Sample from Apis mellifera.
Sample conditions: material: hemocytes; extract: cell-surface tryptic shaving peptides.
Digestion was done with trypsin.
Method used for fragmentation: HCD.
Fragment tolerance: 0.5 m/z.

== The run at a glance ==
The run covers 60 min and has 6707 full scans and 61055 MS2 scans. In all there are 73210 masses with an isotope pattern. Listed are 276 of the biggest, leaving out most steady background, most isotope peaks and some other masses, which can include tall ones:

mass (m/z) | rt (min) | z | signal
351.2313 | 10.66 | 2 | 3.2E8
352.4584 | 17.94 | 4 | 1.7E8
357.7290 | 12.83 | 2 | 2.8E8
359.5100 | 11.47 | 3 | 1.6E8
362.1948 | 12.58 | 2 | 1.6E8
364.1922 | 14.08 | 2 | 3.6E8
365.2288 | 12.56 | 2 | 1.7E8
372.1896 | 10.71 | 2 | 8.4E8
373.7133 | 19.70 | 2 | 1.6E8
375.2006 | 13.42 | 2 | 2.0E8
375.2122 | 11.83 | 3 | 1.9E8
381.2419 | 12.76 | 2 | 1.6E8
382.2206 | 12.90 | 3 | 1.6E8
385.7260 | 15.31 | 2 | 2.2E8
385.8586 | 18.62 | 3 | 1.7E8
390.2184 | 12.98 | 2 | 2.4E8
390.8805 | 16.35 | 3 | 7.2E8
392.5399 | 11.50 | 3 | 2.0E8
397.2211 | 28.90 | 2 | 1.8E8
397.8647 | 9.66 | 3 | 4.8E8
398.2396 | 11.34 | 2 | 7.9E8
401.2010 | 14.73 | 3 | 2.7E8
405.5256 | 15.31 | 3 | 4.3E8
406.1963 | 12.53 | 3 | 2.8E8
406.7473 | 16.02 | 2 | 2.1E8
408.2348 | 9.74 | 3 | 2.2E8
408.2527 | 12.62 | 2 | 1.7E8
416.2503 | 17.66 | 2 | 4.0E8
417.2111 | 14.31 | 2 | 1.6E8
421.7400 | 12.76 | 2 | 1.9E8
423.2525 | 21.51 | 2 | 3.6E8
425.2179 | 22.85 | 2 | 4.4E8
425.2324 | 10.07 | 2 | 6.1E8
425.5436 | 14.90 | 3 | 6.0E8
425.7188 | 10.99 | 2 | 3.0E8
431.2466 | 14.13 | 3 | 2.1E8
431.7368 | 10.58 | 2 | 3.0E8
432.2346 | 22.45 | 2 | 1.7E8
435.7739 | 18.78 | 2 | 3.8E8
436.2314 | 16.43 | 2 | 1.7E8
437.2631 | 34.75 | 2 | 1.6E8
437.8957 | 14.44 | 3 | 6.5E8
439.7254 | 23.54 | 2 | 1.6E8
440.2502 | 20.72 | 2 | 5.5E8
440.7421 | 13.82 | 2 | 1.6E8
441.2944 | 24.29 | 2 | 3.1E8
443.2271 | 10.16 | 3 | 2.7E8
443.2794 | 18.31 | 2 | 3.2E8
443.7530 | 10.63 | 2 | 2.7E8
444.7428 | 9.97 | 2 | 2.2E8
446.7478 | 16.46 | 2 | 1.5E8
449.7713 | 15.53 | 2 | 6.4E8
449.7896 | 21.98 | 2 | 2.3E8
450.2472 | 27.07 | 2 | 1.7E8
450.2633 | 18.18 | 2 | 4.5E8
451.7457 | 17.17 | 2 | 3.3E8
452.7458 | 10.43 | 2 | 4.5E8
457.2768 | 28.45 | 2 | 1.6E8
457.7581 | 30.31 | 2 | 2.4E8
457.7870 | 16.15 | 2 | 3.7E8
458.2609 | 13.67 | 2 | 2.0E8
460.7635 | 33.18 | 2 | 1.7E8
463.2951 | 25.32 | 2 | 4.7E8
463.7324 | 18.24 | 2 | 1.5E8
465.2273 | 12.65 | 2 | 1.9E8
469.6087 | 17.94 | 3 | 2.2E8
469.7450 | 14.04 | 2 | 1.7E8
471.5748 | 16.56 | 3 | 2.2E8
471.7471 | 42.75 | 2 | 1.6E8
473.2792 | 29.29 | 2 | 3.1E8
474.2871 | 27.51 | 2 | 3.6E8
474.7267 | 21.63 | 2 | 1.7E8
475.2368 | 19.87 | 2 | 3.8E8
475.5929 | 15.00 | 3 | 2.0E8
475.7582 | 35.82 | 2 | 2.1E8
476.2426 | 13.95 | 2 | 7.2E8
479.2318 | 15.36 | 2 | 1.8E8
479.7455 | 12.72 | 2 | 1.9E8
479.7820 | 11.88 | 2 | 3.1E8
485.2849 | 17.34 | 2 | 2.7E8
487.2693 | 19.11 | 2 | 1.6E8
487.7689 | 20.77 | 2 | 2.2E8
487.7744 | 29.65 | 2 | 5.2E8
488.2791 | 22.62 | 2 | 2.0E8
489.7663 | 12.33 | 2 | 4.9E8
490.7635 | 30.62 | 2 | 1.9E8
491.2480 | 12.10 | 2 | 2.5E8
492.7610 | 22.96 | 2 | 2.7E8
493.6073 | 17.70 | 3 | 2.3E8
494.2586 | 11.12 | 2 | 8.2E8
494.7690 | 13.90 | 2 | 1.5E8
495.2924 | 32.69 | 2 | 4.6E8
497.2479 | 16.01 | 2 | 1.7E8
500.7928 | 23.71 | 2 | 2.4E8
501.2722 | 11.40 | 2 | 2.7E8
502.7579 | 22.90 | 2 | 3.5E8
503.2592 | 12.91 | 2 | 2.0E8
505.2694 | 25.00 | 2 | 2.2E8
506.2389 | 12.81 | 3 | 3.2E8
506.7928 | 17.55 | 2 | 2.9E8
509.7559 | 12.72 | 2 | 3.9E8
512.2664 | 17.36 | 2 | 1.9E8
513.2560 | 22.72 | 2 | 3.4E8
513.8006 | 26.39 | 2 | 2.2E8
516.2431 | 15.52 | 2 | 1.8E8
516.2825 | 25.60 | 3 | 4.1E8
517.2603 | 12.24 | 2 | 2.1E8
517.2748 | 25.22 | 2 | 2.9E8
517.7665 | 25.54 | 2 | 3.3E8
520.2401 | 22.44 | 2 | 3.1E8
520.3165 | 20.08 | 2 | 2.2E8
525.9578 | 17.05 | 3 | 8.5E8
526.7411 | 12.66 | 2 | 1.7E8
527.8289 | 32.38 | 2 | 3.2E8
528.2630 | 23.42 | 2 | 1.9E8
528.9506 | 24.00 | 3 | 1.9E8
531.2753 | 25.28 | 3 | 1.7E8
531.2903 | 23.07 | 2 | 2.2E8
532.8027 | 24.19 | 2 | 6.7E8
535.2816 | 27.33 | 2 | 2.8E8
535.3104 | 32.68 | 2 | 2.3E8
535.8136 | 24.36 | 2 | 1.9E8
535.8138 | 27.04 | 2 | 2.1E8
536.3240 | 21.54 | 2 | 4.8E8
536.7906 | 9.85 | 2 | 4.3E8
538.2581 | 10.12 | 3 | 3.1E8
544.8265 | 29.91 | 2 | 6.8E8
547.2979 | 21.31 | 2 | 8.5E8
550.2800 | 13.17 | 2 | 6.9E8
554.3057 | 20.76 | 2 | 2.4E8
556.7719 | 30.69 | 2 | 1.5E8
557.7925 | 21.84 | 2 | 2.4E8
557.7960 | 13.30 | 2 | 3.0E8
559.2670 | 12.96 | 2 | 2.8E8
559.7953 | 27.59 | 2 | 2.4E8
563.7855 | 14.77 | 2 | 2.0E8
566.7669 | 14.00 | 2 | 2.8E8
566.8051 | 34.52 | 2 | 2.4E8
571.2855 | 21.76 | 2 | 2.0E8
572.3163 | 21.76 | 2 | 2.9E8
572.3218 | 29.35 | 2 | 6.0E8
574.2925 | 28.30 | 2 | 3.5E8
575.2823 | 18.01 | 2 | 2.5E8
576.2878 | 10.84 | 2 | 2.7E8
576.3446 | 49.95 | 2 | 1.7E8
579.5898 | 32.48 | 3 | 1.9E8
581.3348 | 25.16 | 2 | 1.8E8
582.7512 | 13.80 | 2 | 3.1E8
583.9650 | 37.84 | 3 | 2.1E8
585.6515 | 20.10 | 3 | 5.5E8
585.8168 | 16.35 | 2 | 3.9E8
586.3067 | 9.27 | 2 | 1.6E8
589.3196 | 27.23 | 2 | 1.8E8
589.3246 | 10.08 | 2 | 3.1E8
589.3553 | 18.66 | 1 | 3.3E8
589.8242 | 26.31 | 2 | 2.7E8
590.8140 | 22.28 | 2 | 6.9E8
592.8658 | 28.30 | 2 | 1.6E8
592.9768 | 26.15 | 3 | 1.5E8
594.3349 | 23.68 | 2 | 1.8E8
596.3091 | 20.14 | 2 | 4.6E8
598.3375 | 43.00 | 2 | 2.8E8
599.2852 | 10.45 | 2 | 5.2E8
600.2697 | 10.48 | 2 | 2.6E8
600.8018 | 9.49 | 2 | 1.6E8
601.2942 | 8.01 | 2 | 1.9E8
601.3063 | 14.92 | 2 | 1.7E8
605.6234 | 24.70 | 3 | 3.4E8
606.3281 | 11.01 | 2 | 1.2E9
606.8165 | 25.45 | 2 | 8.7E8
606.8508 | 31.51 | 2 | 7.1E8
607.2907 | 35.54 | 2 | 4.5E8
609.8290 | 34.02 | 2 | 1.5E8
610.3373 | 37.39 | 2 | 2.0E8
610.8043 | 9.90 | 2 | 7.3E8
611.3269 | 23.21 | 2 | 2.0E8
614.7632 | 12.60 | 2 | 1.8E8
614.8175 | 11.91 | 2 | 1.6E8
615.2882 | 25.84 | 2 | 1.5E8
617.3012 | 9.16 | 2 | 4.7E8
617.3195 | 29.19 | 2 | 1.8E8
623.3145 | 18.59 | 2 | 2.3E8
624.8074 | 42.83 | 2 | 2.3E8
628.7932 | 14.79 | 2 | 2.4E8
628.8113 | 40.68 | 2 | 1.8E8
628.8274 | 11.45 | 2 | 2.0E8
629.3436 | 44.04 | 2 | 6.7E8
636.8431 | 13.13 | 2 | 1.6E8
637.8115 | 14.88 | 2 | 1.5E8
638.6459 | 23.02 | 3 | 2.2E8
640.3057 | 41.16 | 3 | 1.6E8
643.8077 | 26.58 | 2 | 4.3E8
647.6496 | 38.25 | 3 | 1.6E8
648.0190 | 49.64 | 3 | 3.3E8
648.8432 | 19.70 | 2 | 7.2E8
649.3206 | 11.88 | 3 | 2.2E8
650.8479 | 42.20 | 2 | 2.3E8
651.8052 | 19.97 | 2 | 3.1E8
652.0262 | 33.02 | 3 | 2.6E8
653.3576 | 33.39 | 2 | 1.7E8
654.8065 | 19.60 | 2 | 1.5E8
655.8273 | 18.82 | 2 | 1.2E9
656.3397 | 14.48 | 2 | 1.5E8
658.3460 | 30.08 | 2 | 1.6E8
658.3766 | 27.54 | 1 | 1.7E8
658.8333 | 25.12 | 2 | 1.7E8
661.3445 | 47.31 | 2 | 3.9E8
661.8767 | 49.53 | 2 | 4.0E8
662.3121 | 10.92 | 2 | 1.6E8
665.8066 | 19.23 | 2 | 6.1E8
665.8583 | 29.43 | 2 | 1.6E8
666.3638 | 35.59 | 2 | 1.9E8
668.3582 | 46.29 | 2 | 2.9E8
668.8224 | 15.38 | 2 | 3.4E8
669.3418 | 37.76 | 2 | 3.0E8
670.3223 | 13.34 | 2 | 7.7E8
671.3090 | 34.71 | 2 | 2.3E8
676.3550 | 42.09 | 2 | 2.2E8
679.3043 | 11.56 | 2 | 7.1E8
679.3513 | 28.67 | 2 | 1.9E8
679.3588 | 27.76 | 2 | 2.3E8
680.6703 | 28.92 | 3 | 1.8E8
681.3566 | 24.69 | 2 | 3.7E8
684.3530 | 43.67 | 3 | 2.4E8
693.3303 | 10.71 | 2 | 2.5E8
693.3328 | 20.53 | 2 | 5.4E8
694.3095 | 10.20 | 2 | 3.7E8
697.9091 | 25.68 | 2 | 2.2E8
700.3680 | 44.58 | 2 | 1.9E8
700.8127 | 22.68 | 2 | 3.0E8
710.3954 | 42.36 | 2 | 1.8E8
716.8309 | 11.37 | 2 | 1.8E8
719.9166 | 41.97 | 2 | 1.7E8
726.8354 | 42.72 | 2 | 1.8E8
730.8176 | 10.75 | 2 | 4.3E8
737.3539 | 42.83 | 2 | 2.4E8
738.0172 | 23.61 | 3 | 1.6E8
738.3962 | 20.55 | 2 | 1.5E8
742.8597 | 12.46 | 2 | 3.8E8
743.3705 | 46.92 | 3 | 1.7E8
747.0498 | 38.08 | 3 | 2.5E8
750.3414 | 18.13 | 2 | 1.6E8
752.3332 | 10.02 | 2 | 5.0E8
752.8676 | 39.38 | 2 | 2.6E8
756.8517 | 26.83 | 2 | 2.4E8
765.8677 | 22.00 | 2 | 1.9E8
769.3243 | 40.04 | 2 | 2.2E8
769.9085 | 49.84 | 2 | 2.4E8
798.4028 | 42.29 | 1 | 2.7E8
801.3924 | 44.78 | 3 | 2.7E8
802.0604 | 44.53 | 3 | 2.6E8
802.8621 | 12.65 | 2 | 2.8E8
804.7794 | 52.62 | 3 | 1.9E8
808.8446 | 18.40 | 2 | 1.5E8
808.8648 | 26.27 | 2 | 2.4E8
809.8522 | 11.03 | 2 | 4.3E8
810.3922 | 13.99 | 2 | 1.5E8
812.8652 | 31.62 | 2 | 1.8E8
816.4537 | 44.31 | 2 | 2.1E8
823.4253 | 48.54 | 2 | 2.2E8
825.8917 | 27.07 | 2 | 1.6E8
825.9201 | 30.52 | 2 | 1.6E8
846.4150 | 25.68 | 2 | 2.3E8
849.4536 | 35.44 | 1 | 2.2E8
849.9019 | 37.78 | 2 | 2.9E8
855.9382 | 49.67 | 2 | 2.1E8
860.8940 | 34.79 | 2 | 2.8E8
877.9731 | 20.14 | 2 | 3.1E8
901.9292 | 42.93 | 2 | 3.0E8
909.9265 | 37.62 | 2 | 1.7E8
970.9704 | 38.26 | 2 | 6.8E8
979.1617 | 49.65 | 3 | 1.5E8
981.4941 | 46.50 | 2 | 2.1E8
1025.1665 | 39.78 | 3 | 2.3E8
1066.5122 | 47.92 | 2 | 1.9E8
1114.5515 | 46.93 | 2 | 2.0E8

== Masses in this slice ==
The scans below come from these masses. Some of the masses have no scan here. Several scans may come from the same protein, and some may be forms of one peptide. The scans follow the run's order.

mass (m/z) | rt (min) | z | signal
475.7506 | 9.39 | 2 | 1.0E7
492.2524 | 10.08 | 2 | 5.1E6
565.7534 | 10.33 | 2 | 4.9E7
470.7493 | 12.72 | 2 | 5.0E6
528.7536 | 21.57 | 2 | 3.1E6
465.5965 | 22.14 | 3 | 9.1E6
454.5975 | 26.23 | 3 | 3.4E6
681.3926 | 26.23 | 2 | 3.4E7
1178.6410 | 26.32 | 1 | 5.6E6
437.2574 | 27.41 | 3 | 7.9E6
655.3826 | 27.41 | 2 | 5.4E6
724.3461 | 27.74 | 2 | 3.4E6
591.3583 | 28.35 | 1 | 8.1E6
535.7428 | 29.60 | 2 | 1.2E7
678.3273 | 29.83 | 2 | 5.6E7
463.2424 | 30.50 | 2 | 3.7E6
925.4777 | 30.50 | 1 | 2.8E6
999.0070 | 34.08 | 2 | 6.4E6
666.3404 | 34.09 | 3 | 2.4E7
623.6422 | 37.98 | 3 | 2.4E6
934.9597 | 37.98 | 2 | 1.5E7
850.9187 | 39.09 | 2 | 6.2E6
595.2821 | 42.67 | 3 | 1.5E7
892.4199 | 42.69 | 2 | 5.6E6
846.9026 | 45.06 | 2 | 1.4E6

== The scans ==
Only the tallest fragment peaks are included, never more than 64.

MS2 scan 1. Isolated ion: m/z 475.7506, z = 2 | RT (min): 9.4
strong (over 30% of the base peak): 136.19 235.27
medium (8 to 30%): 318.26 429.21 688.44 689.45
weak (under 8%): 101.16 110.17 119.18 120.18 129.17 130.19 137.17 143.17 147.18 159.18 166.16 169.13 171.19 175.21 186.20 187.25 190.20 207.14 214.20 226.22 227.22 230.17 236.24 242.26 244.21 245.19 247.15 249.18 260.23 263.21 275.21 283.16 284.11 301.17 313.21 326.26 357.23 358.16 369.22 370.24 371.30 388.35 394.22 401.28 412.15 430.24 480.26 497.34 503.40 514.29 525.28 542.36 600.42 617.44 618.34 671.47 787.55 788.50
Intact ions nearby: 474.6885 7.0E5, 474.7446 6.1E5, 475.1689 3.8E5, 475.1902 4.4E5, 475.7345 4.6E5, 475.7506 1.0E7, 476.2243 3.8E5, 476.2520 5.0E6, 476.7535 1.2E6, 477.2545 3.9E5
Suggested sequence: YVANDQLK [very high, 99%]
Assigned peaks:
- 129.17: y1-H2O
- 147.18: y1
- 235.27: a2
- 242.26: y2-H2O
- 260.23: y2
- 263.21: b2
- 371.30: y3-NH3
- 388.35: y3
- 503.40: y4
- 617.44: y5
- 618.34: y5+i
- 671.47: y6-NH3
- 688.44: y6
- 689.45: y6+i
- 787.55: y7
- 788.50: y7+i

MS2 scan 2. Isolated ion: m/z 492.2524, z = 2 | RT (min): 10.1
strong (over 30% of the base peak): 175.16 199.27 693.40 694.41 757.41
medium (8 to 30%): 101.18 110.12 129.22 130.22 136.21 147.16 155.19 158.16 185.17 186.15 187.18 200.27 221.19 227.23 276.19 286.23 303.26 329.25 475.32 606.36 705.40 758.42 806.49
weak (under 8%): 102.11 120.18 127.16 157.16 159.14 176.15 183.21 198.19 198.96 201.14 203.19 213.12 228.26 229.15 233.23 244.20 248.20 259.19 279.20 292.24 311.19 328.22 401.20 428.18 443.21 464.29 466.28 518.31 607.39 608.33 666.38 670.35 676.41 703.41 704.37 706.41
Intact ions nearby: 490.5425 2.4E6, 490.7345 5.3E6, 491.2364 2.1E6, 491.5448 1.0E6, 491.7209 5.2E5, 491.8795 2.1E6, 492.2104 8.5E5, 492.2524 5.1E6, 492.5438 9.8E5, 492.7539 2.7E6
Suggested sequence: LISGM[Oxidation]YQR [very high, 99%]
Assigned peaks:
- 136.21: immonium Y
- 157.16: y1-H2O
- 158.16: y1-NH3
- 175.16: y1
- 199.27: a2
- 227.23: b2
- 286.23: a3 or y2-NH3
- 303.26: y2
- 466.28: y3
- 518.31: b5
- 670.35: y5
- 757.41: y6
- 758.42: y6+i

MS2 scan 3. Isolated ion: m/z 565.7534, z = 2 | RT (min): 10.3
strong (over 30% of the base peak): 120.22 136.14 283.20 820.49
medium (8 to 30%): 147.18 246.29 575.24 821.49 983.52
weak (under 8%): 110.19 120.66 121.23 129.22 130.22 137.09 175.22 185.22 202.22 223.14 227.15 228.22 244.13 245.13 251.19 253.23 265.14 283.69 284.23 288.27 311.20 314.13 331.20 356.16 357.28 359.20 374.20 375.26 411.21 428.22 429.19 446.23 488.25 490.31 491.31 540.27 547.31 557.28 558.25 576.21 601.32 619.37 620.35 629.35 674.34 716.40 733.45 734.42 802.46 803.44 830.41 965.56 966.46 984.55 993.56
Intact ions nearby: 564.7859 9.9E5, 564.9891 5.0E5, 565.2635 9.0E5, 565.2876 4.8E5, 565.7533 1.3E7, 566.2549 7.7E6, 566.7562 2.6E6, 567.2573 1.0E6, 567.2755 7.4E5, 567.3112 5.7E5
Suggested sequence: FYSNEDEVK [very high, 99%]
Assigned peaks:
- 129.22: y1-H2O
- 136.14: immonium Y
- 147.18: y1
- 228.22: y2-H2O
- 246.29: y2
- 283.20: a2
- 311.20: b2
- 357.28: y3-H2O
- 375.26: y3
- 490.31: y4
- 491.31: y4+i
- 601.32: y5-H2O
- 619.37: y5
- 620.35: y5+i
- 733.45: y6
- 734.42: y6+i
- 802.46: y7-H2O
- 803.44: y7-NH3
- 820.49: y7
- 821.49: y7+i
- 983.52: y8

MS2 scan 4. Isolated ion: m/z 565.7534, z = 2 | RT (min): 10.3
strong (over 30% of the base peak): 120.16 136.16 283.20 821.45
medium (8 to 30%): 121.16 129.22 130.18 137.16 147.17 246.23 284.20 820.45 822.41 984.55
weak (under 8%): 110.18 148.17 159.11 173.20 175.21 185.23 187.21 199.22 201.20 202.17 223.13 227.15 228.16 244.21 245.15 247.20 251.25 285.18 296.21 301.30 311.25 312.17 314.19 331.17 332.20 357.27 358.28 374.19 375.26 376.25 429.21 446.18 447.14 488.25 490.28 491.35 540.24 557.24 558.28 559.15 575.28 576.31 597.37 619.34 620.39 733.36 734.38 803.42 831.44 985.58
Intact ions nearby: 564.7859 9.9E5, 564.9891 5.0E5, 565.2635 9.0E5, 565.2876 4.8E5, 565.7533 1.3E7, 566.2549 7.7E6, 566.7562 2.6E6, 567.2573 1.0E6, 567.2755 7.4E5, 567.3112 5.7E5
Same precursor as scan 3 and at about the same time. Shared peaks include scan 3's b2, y1, y2, y3, y4, y5, y6 and y7.
Suggested sequence: FYSNEDEVK [very high, 99%]
Assigned peaks:
- 129.22: y1-H2O
- 136.16: immonium Y
- 147.17: y1
- 246.23: y2
- 283.20: a2
- 311.25: b2
- 357.27: y3-H2O
- 375.26: y3
- 490.28: y4
- 619.34: y5
- 733.36: y6
- 803.42: y7-NH3
- 820.45: y7
- 984.55: b8
- 985.58: b8+i

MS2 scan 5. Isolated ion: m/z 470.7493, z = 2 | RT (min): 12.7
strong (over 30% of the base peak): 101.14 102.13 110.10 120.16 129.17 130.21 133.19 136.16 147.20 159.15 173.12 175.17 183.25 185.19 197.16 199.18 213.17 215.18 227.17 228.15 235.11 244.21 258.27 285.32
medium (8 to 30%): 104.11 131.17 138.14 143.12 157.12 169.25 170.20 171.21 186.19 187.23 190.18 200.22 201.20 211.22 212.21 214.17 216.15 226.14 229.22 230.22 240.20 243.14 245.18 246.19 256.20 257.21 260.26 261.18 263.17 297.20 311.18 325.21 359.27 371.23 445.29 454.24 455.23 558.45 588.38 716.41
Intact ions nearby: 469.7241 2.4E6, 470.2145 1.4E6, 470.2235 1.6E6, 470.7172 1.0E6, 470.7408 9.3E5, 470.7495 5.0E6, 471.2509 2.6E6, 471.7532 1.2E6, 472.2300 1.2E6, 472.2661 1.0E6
Suggested sequence: unidentified

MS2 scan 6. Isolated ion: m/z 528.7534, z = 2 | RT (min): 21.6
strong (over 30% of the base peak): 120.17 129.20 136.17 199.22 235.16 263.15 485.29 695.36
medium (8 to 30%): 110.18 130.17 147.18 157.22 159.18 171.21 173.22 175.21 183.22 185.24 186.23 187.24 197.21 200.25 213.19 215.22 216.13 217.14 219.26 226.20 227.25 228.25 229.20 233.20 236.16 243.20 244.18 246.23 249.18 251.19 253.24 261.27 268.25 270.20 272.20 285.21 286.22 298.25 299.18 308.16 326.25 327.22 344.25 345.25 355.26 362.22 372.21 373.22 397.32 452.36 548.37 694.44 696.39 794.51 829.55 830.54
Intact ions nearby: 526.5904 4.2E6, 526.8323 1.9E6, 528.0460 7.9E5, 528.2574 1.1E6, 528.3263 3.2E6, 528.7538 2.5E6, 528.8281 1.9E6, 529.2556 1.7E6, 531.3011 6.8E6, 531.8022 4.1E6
Suggested sequence: DFVFGETNK [very high, 99%]
Assigned peaks:
- 120.17: immonium F
- 129.20: y1-H2O
- 147.18: y1
- 235.16: a2
- 243.20: y2-H2O
- 261.27: y2
- 263.15: b2
- 344.25: b3-H2O or y3-H2O
- 345.25: y3-NH3
- 362.22: b3 or y3
- 548.37: y5 or b5-H2O
- 695.36: y6
- 696.39: y6+i
- 794.51: y7

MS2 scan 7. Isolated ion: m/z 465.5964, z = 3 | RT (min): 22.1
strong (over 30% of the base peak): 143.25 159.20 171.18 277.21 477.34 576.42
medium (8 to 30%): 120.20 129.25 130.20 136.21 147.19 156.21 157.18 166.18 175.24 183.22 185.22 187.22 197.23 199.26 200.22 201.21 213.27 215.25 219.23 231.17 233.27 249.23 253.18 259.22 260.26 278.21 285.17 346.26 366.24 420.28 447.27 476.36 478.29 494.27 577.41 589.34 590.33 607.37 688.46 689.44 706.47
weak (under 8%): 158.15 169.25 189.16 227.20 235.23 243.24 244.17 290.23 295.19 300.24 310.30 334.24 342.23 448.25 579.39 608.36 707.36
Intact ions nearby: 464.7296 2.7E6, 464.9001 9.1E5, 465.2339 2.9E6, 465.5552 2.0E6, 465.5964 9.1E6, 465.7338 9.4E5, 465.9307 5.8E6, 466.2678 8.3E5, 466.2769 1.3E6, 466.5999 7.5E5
Suggested sequence: no reliable match

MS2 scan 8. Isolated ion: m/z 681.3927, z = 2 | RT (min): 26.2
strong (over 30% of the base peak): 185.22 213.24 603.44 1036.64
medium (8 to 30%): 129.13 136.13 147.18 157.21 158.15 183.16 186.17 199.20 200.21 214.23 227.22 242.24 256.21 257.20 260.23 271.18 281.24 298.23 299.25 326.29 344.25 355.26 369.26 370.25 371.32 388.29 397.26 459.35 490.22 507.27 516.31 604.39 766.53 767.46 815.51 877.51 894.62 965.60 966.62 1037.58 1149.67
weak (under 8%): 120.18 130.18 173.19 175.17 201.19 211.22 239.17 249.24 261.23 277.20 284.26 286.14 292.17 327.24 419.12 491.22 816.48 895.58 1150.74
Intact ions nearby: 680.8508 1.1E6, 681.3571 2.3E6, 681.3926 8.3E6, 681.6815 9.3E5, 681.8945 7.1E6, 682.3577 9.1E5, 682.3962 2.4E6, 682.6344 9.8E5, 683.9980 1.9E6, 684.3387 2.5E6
Suggested sequence: VLIAAQYSGAQIK [very high, 99%]
Assigned peaks:
- 129.13: y1-H2O
- 136.13: immonium Y
- 147.18: y1
- 185.22: a2
- 213.24: b2
- 242.24: y2-H2O
- 260.23: y2
- 298.23: a3
- 326.29: b3
- 369.26: a4
- 370.25: y3-H2O
- 388.29: y3
- 397.26: b4
- 459.35: y4
- 516.31: y5
- 603.44: y6
- 604.39: y6+i
- 766.53: y7
- 767.46: y7+i
- 877.51: y8-NH3
- 894.62: y8
- 895.58: y8+i
- 965.60: y9
- 966.62: y9+i
- 1036.64: y10
- 1037.58: y10+i
- 1149.67: y11
- 1150.74: y11+i

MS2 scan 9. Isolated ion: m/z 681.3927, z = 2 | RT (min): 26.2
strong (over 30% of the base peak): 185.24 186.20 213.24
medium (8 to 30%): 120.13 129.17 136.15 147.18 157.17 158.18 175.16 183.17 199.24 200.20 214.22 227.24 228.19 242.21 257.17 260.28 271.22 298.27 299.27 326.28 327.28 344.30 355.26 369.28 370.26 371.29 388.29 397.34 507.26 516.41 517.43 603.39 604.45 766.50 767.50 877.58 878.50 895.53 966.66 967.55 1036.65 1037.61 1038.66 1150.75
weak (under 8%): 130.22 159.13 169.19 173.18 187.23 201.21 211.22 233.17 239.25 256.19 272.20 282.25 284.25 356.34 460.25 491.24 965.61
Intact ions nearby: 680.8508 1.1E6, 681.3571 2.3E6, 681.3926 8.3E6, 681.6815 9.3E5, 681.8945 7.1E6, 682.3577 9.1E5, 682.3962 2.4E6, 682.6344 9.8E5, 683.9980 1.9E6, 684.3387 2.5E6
The same precursor as scan 8 and at about the same time. Shared peaks include scan 8's y1, y2, y3, y5, y6, y7, y9 and y10.
Suggested sequence: VLIAAQYSGAQIK [very high, 99%]
Assigned peaks:
- 129.17: y1-H2O
- 136.15: immonium Y
- 147.18: y1
- 185.24: a2
- 213.24: b2
- 242.21: y2-H2O
- 260.28: y2
- 298.27: a3
- 326.28: b3
- 369.28: a4
- 370.26: y3-H2O
- 388.29: y3
- 397.34: b4
- 516.41: y5
- 603.39: y6
- 766.50: y7
- 965.61: y9
- 1036.65: y10

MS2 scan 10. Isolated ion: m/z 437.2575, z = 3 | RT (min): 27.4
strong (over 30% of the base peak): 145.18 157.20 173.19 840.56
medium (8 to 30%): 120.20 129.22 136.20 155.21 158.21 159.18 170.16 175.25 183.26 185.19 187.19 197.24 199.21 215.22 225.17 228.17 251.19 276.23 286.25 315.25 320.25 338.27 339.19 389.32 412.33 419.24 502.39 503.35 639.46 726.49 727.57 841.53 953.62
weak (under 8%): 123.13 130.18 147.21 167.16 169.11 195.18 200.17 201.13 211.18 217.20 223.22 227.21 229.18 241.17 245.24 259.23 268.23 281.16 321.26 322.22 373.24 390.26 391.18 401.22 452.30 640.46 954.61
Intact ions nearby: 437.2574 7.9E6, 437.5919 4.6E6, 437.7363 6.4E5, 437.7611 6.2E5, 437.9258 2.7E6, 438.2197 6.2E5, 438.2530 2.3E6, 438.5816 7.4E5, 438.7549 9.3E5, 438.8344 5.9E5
Suggested sequence: ALTALNSHLLTR [very high, 99%]
Assigned peaks:
- 157.20: a2 or y1-H2O
- 167.16: b2-H2O
- 175.25: y1
- 185.19: b2
- 195.18: y3^2
- 259.23: y2-NH3
- 268.23: b3-H2O
- 276.23: y2
- 286.25: b3
- 320.25: y5^2
- 339.19: b4-H2O
- 389.32: y3
- 390.26: y3+i
- 502.39: y4
- 503.35: y4+i
- 639.46: y5
- 640.46: y5+i
- 726.49: y6
- 727.57: y6+i
- 840.56: y7
- 841.53: y7+i
- 953.62: y8
- 954.61: y8+i

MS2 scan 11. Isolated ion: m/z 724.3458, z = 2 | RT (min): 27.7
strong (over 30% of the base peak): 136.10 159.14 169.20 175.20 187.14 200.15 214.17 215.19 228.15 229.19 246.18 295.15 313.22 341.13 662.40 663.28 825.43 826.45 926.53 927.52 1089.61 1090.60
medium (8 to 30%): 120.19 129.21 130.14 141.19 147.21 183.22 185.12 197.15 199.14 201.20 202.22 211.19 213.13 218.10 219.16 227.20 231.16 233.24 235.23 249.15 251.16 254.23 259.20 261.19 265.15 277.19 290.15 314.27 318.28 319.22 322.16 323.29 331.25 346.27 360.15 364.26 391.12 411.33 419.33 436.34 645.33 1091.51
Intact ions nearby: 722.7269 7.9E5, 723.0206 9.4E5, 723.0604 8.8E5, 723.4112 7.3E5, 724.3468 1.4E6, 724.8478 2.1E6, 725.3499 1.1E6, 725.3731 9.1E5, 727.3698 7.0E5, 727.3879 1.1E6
Suggested sequence: SGTLYTYPENFR [very high, 99%]
Assigned peaks:
- 120.19: immonium F
- 136.10: immonium Y
- 175.20: y1
- 218.10: a3
- 228.15: b3-H2O
- 246.18: b3
- 322.16: y2
- 331.25: a4
- 419.33: y3-NH3
- 436.34: y3
- 645.33: y5-NH3
- 662.40: y5
- 663.28: y5+i
- 825.43: y6
- 826.45: y6+i
- 926.53: y7
- 927.52: y7+i
- 1089.61: y8

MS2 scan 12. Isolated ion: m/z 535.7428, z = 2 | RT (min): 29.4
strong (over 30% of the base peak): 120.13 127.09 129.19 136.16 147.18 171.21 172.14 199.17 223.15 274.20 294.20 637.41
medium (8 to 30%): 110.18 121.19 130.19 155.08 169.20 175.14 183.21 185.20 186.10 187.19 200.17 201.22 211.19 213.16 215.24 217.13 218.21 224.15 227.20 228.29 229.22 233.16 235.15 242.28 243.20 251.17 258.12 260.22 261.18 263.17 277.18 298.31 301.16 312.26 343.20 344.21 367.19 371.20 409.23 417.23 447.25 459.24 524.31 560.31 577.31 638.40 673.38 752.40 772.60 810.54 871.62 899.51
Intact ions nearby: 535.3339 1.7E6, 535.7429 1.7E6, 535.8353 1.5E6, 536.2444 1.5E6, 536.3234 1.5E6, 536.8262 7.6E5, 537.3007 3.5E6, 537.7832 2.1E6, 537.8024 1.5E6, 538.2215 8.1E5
Suggested sequence: GNFDLDDFK [very high, 99%]
Assigned peaks:
- 120.13: immonium F
- 129.19: y1-H2O
- 147.18: y1
- 155.08: b2-NH3
- 277.18: y2-NH3
- 294.20: y2
- 301.16: b3-H2O
- 409.23: y3
- 417.23: b4-NH3
- 524.31: y4
- 637.41: y5
- 638.40: y5+i
- 752.40: y6
- 899.51: y7

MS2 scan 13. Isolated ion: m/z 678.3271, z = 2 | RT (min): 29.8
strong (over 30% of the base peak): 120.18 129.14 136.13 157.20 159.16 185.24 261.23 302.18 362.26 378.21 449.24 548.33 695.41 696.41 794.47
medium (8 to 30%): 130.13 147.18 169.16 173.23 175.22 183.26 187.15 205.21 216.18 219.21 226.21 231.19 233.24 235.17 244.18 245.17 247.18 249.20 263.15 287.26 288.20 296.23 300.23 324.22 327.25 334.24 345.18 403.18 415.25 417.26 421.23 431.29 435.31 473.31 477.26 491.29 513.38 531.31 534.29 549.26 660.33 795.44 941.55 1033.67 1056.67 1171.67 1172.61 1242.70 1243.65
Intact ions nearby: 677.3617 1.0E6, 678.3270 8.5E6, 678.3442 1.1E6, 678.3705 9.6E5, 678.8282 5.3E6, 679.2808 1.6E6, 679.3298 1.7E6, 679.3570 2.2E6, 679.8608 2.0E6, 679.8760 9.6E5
Compared with scan 6, this peptide measures about 299.15 Da heavier. Recurring here: scan 6's y1, y2, y6 and y7.
Suggested sequence: IADDFVFGETNK [very high, 99%]
Assigned peaks:
- 120.18: immonium F
- 129.14: y1-H2O
- 147.18: y1
- 157.20: a2
- 185.24: b2
- 244.18: y2-NH3
- 261.23: y2
- 300.23: b3
- 362.26: y3
- 415.25: b4
- 473.31: y4-H2O
- 491.29: y4
- 531.31: y5-NH3
- 534.29: a5
- 548.33: y5
- 549.26: y5+i
- 695.41: y6
- 696.41: y6+i
- 794.47: y7
- 795.44: y7+i
- 941.55: y8
- 1056.67: y9
- 1171.67: y10
- 1172.61: y10+i
- 1242.70: y11
- 1243.65: y11+i

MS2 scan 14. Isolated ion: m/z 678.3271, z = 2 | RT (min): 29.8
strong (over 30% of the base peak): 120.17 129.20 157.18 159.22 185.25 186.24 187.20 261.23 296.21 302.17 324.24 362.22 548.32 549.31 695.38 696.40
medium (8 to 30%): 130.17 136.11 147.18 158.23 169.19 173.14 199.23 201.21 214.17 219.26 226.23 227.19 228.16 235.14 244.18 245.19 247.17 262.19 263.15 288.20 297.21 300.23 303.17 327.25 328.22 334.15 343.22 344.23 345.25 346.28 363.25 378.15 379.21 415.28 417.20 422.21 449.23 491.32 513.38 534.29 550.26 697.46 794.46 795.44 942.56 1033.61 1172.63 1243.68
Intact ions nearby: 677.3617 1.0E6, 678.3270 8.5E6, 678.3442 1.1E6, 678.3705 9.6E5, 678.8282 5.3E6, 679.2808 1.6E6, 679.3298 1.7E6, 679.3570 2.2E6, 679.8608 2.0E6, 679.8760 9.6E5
The same precursor as scan 13 and at about the same time. The peaks in common include that scan's b4, y1, y2, y3, y4, y5, y6 and y7.
Suggested sequence: IADDFVFGETNK [very high, 99%]
Assigned peaks:
- 120.17: immonium F
- 129.20: y1-H2O
- 147.18: y1
- 157.18: a2
- 185.25: b2
- 244.18: y2-NH3
- 261.23: y2
- 300.23: b3
- 344.23: y3-H2O
- 345.25: y3-NH3
- 362.22: y3
- 415.28: b4
- 491.32: y4
- 534.29: a5
- 548.32: y5
- 695.38: y6
- 794.46: y7

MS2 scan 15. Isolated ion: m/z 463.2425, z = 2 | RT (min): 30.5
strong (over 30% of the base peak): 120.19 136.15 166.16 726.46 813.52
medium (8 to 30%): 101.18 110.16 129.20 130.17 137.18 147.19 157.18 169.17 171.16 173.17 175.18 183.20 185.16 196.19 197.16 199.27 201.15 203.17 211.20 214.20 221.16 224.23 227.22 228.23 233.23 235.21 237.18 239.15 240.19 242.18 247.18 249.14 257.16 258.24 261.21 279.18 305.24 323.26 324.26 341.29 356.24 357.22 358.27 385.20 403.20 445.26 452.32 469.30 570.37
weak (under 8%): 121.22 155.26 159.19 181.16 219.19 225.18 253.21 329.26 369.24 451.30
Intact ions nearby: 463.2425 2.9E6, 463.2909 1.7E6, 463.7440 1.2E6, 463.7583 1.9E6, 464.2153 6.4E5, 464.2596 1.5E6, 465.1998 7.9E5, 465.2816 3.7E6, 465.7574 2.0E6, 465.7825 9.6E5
Suggested sequence: QLVQQYF [very high, 98%]
Assigned peaks:
- 101.18: a1
- 120.19: immonium F
- 136.15: immonium Y
- 166.16: y1
- 214.20: a2
- 224.23: b2-H2O
- 242.18: b2
- 323.26: b3-H2O
- 324.26: b3-NH3
- 329.26: y2
- 341.29: b3
- 451.30: b4-H2O
- 452.32: b4-NH3
- 469.30: b4

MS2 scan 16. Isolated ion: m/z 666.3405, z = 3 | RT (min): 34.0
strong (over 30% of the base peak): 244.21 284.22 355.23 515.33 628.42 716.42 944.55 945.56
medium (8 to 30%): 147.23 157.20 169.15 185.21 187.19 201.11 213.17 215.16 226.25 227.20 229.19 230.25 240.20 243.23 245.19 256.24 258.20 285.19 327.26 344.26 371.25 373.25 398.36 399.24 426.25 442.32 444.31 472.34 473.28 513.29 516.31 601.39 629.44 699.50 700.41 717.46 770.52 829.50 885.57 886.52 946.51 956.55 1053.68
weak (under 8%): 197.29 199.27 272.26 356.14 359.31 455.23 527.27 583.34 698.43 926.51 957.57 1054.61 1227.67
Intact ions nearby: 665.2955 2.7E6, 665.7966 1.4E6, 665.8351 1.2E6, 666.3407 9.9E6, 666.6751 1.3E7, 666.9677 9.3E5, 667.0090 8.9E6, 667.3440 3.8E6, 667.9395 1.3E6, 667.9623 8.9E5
Suggested sequence: KETIEDLDPADAALAAEPK [very high, 99%]
Assigned peaks:
- 147.23: y1
- 187.19: y3^2
- 226.25: y2-H2O
- 230.25: a2
- 240.20: b2-H2O
- 244.21: y2
- 258.20: b2
- 355.23: y3-H2O
- 356.14: y3-H2O+i
- 359.31: b3
- 373.25: y3
- 426.25: y4-H2O
- 444.31: y4
- 455.23: b4-NH3
- 472.34: b4
- 515.33: y5
- 516.31: y5+i
- 527.27: y11^2
- 583.34: b5-H2O
- 601.39: b5
- 628.42: y6
- 629.44: y6+i
- 698.43: b6-H2O
- 699.50: y7
- 700.41: y7+i
- 716.42: b6
- 717.46: b6+i
- 770.52: y8
- 829.50: b7
- 885.57: y9
- 886.52: y9+i
- 944.55: b8
- 945.56: b8+i
- 956.55: y10
- 957.57: y10+i
- 1053.68: y11
- 1054.61: y11+i
- 1227.67: b11

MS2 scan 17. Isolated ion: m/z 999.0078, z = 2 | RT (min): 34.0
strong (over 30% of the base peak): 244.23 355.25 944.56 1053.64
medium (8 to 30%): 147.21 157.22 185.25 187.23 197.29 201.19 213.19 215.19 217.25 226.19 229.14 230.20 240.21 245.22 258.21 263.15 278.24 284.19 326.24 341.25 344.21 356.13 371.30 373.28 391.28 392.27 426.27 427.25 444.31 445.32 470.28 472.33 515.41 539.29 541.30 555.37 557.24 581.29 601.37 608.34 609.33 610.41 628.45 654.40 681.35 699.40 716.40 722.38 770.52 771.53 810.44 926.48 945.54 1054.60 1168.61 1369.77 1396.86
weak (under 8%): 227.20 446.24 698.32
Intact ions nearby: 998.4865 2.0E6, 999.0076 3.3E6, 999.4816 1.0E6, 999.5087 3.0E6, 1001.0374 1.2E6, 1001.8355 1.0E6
The same neutral mass as scan 16, at another charge and at about the same time. Recurring here: that scan's y1, y2, y3, y4, y5, y6, y8 and y11.
Suggested sequence: KETIEDLDPADAALAAEPK [very high, 99%]
Assigned peaks:
- 147.21: y1
- 226.19: y2-H2O
- 240.21: b2-H2O
- 244.23: y2
- 258.21: b2
- 341.25: b3-H2O
- 355.25: y3-H2O
- 356.13: y3-H2O+i
- 373.28: y3
- 426.27: y4-H2O
- 444.31: y4
- 472.33: b4
- 515.41: y5
- 601.37: b5
- 628.45: y6
- 698.32: b6-H2O
- 699.40: b6-NH3 or y7
- 716.40: b6
- 770.52: y8
- 926.48: b8-H2O
- 944.56: b8
- 945.54: b8+i
- 1053.64: y11
- 1054.60: y11+i
- 1168.61: y12
- 1369.77: b13
- 1396.86: y14

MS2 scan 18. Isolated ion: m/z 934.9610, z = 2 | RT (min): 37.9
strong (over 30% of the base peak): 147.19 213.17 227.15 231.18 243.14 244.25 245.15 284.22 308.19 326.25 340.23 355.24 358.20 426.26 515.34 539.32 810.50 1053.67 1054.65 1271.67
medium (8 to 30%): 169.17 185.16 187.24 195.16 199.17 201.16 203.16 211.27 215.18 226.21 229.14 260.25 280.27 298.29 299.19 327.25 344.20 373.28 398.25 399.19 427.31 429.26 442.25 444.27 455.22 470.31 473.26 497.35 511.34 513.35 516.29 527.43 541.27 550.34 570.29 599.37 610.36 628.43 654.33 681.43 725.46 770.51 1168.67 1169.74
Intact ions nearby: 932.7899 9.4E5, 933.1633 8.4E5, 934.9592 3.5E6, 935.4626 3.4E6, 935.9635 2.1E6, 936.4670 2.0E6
Relative to scan 16, this peptide measures about 128.09 Da lighter. Recurring here: that scan's y2, y3, y4, y5, y6, y8, y11 and y11^2. Shifted by that mass: that scan's b3 to 231.18 (b2 here), b4 to 344.20 (b3 here), b5 to 473.26 (b4 here).
Suggested sequence: ETIEDLDPADAALAAEPK [very high, 99%]
Assigned peaks:
- 147.19: y1
- 203.16: a2
- 213.17: b2-H2O
- 226.21: y2-H2O
- 231.18: b2
- 244.25: y2
- 326.25: b3-H2O
- 344.20: b3
- 355.24: y3-H2O
- 373.28: y3
- 426.26: y4-H2O
- 444.27: y4
- 455.22: b4-H2O
- 473.26: b4
- 497.35: y5-H2O
- 515.34: y5
- 516.29: y5+i
- 527.43: y11^2
- 570.29: b5-H2O
- 610.36: y6-H2O
- 628.43: y6
- 681.43: y7-H2O
- 770.51: y8
- 1053.67: y11
- 1054.65: y11+i
- 1168.67: y12

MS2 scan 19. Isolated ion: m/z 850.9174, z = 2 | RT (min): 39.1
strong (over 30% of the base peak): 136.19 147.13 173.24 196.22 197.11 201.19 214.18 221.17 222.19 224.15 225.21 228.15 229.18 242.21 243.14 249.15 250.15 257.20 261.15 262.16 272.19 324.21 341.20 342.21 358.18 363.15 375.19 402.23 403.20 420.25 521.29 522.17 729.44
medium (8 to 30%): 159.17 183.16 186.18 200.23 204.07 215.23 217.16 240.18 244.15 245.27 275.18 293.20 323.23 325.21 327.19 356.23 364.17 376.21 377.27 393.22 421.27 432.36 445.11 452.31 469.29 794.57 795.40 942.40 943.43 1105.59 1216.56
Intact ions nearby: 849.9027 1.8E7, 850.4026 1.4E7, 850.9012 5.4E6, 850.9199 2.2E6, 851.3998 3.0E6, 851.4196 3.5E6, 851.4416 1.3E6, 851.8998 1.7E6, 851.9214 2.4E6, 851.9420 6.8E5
Compared with scan 15, this peptide measures about 775.35 Da heavier. The peaks in common include that scan's b2, b3 and b4.
Suggested sequence: QLVQQYFSWTGTDK [very high, 99%]
Assigned peaks:
- 136.19: immonium Y
- 147.13: y1
- 159.17: immonium W
- 214.18: a2
- 224.15: b2-H2O
- 242.21: b2
- 262.16: y2
- 323.23: b3-H2O
- 324.21: b3-NH3
- 341.20: b3
- 363.15: y3
- 420.25: y4
- 421.27: y4+i
- 452.31: b4-NH3
- 469.29: b4
- 521.29: y5

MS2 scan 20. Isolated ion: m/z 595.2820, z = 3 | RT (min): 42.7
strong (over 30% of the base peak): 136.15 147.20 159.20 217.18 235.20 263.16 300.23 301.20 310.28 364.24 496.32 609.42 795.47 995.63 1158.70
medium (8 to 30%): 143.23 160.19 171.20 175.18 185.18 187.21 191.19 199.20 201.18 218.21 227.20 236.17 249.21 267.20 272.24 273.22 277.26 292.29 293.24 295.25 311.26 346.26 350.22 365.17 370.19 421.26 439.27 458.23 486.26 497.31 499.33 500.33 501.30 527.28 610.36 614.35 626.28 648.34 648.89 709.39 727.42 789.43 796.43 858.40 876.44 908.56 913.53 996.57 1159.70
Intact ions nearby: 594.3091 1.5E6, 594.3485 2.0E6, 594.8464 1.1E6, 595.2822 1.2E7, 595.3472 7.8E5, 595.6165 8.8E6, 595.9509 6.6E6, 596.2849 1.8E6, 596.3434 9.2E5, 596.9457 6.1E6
Suggested sequence: FDPEHYSIWLGEYK [very high, 99%]
Assigned peaks:
- 136.15: immonium Y
- 147.20: y1
- 159.20: immonium W
- 235.20: a2
- 263.16: b2
- 292.29: y2-H2O
- 310.28: y2
- 421.26: y3-H2O
- 439.27: y3
- 486.26: b8-H2O^2
- 496.32: y4
- 497.31: y4+i
- 609.42: y5
- 610.36: y5+i
- 626.28: b5
- 648.34: y10^2
- 789.43: b6
- 795.47: y6
- 796.43: y6+i
- 858.40: b7-H2O
- 876.44: b7
- 908.56: y7
- 995.63: y8
- 996.57: y8+i
- 1158.70: y9
- 1159.70: y9+i

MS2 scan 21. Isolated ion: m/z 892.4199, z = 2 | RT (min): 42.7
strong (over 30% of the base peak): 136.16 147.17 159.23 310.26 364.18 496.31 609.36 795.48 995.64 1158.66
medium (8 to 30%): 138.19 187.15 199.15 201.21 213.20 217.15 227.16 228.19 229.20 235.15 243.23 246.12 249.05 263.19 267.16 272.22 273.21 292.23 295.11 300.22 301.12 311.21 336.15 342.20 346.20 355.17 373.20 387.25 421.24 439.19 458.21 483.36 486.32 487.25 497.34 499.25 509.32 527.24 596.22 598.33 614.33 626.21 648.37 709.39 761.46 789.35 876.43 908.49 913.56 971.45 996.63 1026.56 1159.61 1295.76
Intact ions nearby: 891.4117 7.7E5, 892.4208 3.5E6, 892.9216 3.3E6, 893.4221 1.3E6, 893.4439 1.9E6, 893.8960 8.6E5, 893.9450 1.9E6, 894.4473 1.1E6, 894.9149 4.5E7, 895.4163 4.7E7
The same neutral mass as scan 20, in a different charge state and at about the same time. Recurring here: scan 20's y3, y4, y5, y6, y7, y8, y9 and y10^2.
Suggested sequence: FDPEHYSIWLGEYK [very high, 99%]
Assigned peaks:
- 136.16: immonium Y
- 147.17: y1
- 159.23: immonium W
- 235.15: a2
- 263.19: b2
- 292.23: y2-H2O
- 310.26: y2
- 342.20: b3-H2O
- 421.24: y3-H2O
- 439.19: y3
- 496.31: y4
- 497.34: y4+i
- 598.33: a5
- 609.36: y5
- 626.21: b5
- 648.37: y10^2
- 761.46: y12^2 or a6
- 789.35: b6
- 795.48: y6
- 876.43: b7
- 908.49: y7
- 971.45: b8-H2O
- 995.64: y8
- 996.63: y8+i
- 1158.66: y9
- 1159.61: y9+i
- 1295.76: y10

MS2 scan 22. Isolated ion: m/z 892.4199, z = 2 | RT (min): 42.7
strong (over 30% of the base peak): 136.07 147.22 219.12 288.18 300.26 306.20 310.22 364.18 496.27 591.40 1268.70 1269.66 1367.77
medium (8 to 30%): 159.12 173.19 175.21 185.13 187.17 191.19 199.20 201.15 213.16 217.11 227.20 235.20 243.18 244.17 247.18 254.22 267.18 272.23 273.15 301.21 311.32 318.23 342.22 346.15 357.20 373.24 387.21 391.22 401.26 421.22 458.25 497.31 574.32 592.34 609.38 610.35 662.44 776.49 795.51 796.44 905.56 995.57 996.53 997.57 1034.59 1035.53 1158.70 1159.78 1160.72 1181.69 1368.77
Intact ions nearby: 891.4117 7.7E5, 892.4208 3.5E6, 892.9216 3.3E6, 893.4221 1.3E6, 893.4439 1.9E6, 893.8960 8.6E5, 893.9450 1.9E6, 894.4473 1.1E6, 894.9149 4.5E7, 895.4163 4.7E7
Same precursor as scan 21 and at about the same time. Recurring here: that scan's y1, y2, y4, y5, y6, y8 and y9.
Suggested sequence: FDPEHYSIWLGEYK [very high, 98%]
Assigned peaks:
- 136.07: immonium Y
- 147.22: y1
- 159.12: immonium W
- 235.20: a2
- 310.22: y2
- 342.22: b3-H2O
- 421.22: y3-H2O
- 496.27: y4
- 497.31: y4+i
- 591.40: y5-H2O
- 592.34: y5-H2O+i
- 609.38: y5
- 795.51: y6
- 995.57: y8
- 1158.70: y9

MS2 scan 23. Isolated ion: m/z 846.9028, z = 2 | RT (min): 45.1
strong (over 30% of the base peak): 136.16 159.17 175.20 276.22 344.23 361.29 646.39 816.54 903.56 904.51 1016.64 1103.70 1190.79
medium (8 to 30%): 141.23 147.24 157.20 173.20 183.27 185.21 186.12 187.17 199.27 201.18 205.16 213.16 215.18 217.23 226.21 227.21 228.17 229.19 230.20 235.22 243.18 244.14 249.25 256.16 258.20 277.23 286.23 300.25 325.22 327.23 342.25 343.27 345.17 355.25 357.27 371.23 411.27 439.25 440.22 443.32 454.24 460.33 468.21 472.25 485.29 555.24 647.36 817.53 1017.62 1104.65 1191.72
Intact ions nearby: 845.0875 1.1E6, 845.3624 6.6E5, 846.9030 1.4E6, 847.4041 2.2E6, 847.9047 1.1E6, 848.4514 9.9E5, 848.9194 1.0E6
Suggested sequence: GTDNDSSISGIWVWR [very high, 99%]
Assigned peaks:
- 141.23: b2-H2O
- 157.20: y1-H2O
- 175.20: y1
- 256.16: b3-H2O
- 343.27: y2-H2O
- 344.23: y2-NH3
- 361.29: y2
- 371.23: b4-NH3
- 443.32: y3-NH3 or y7-H2O^2
- 460.33: y3
- 485.29: b5-H2O
- 646.39: y4
- 647.36: y4+i
- 816.54: y6
- 817.53: y6+i
- 903.56: y7
- 904.51: y7+i
- 1016.64: y8
- 1017.62: y8+i
- 1103.70: y9
- 1104.65: y9+i
- 1190.79: y10
- 1191.72: y10+i

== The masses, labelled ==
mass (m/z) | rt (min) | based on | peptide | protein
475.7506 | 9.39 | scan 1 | YVANDQLK | Elongation factor 1-gamma (A0A7M7IHB7)
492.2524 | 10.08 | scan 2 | LISGM[Oxidation]YQR | Elongation factor 1-gamma (A0A7M7IHB7)
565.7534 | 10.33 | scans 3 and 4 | FYSNEDEVK | Elongation factor 1-gamma (A0A7M7IHB7)
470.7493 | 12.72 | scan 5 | unknown | -
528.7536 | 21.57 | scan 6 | DFVFGETNK | Elongation factor 1-gamma (A0A7M7IHB7)
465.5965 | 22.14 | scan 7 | unknown | -
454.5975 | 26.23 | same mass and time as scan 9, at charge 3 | VLIAAQYSGAQIK | Elongation factor 1-gamma (A0A7M7IHB7)
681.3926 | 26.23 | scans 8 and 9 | VLIAAQYSGAQIK | Elongation factor 1-gamma (A0A7M7IHB7)
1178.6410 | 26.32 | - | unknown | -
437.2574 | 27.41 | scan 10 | ALTALNSHLLTR | Elongation factor 1-gamma (A0A7M7IHB7)
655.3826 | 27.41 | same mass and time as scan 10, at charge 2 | ALTALNSHLLTR | Elongation factor 1-gamma (A0A7M7IHB7)
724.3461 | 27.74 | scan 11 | SGTLYTYPENFR | Elongation factor 1-gamma (A0A7M7IHB7)
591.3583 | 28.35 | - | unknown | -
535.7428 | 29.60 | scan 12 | GNFDLDDFK | Elongation factor 1-gamma (A0A7M7IHB7)
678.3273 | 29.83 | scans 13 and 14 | IADDFVFGETNK | Elongation factor 1-gamma (A0A7M7IHB7)
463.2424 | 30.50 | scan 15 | QLVQQYF | Elongation factor 1-gamma (A0A7M7IHB7)
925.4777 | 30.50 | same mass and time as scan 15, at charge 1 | QLVQQYF | Elongation factor 1-gamma (A0A7M7IHB7)
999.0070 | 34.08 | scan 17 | KETIEDLDPADAALAAEPK | Elongation factor 1-gamma (A0A7M7IHB7)
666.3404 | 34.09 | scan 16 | KETIEDLDPADAALAAEPK | Elongation factor 1-gamma (A0A7M7IHB7)
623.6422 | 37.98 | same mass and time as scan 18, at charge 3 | ETIEDLDPADAALAAEPK | Elongation factor 1-gamma (A0A7M7IHB7)
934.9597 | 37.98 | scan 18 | ETIEDLDPADAALAAEPK | Elongation factor 1-gamma (A0A7M7IHB7)
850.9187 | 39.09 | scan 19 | QLVQQYFSWTGTDK | Elongation factor 1-gamma (A0A7M7IHB7)
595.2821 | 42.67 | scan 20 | FDPEHYSIWLGEYK | Elongation factor 1-gamma (A0A7M7IHB7)
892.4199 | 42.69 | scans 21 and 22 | FDPEHYSIWLGEYK | Elongation factor 1-gamma (A0A7M7IHB7)
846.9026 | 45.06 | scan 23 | GTDNDSSISGIWVWR | Elongation factor 1-gamma (A0A7M7IHB7)

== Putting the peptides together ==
- Scans 1, 2, 3, 4, 6, 8, 9, 10, 11, 12, 13, 14, 15, 16, 17, 18, 19, 20, 21, 22 and 23: 15 peptides of Elongation factor 1-gamma (551211, A0A7M7IHB7). These scans cover residues 3-14, 18-42, 75-82, 135-146, 247-265, 276-284, 286-294, 303-316, 330-337, 353-367 and 400-413 of its 425 residues.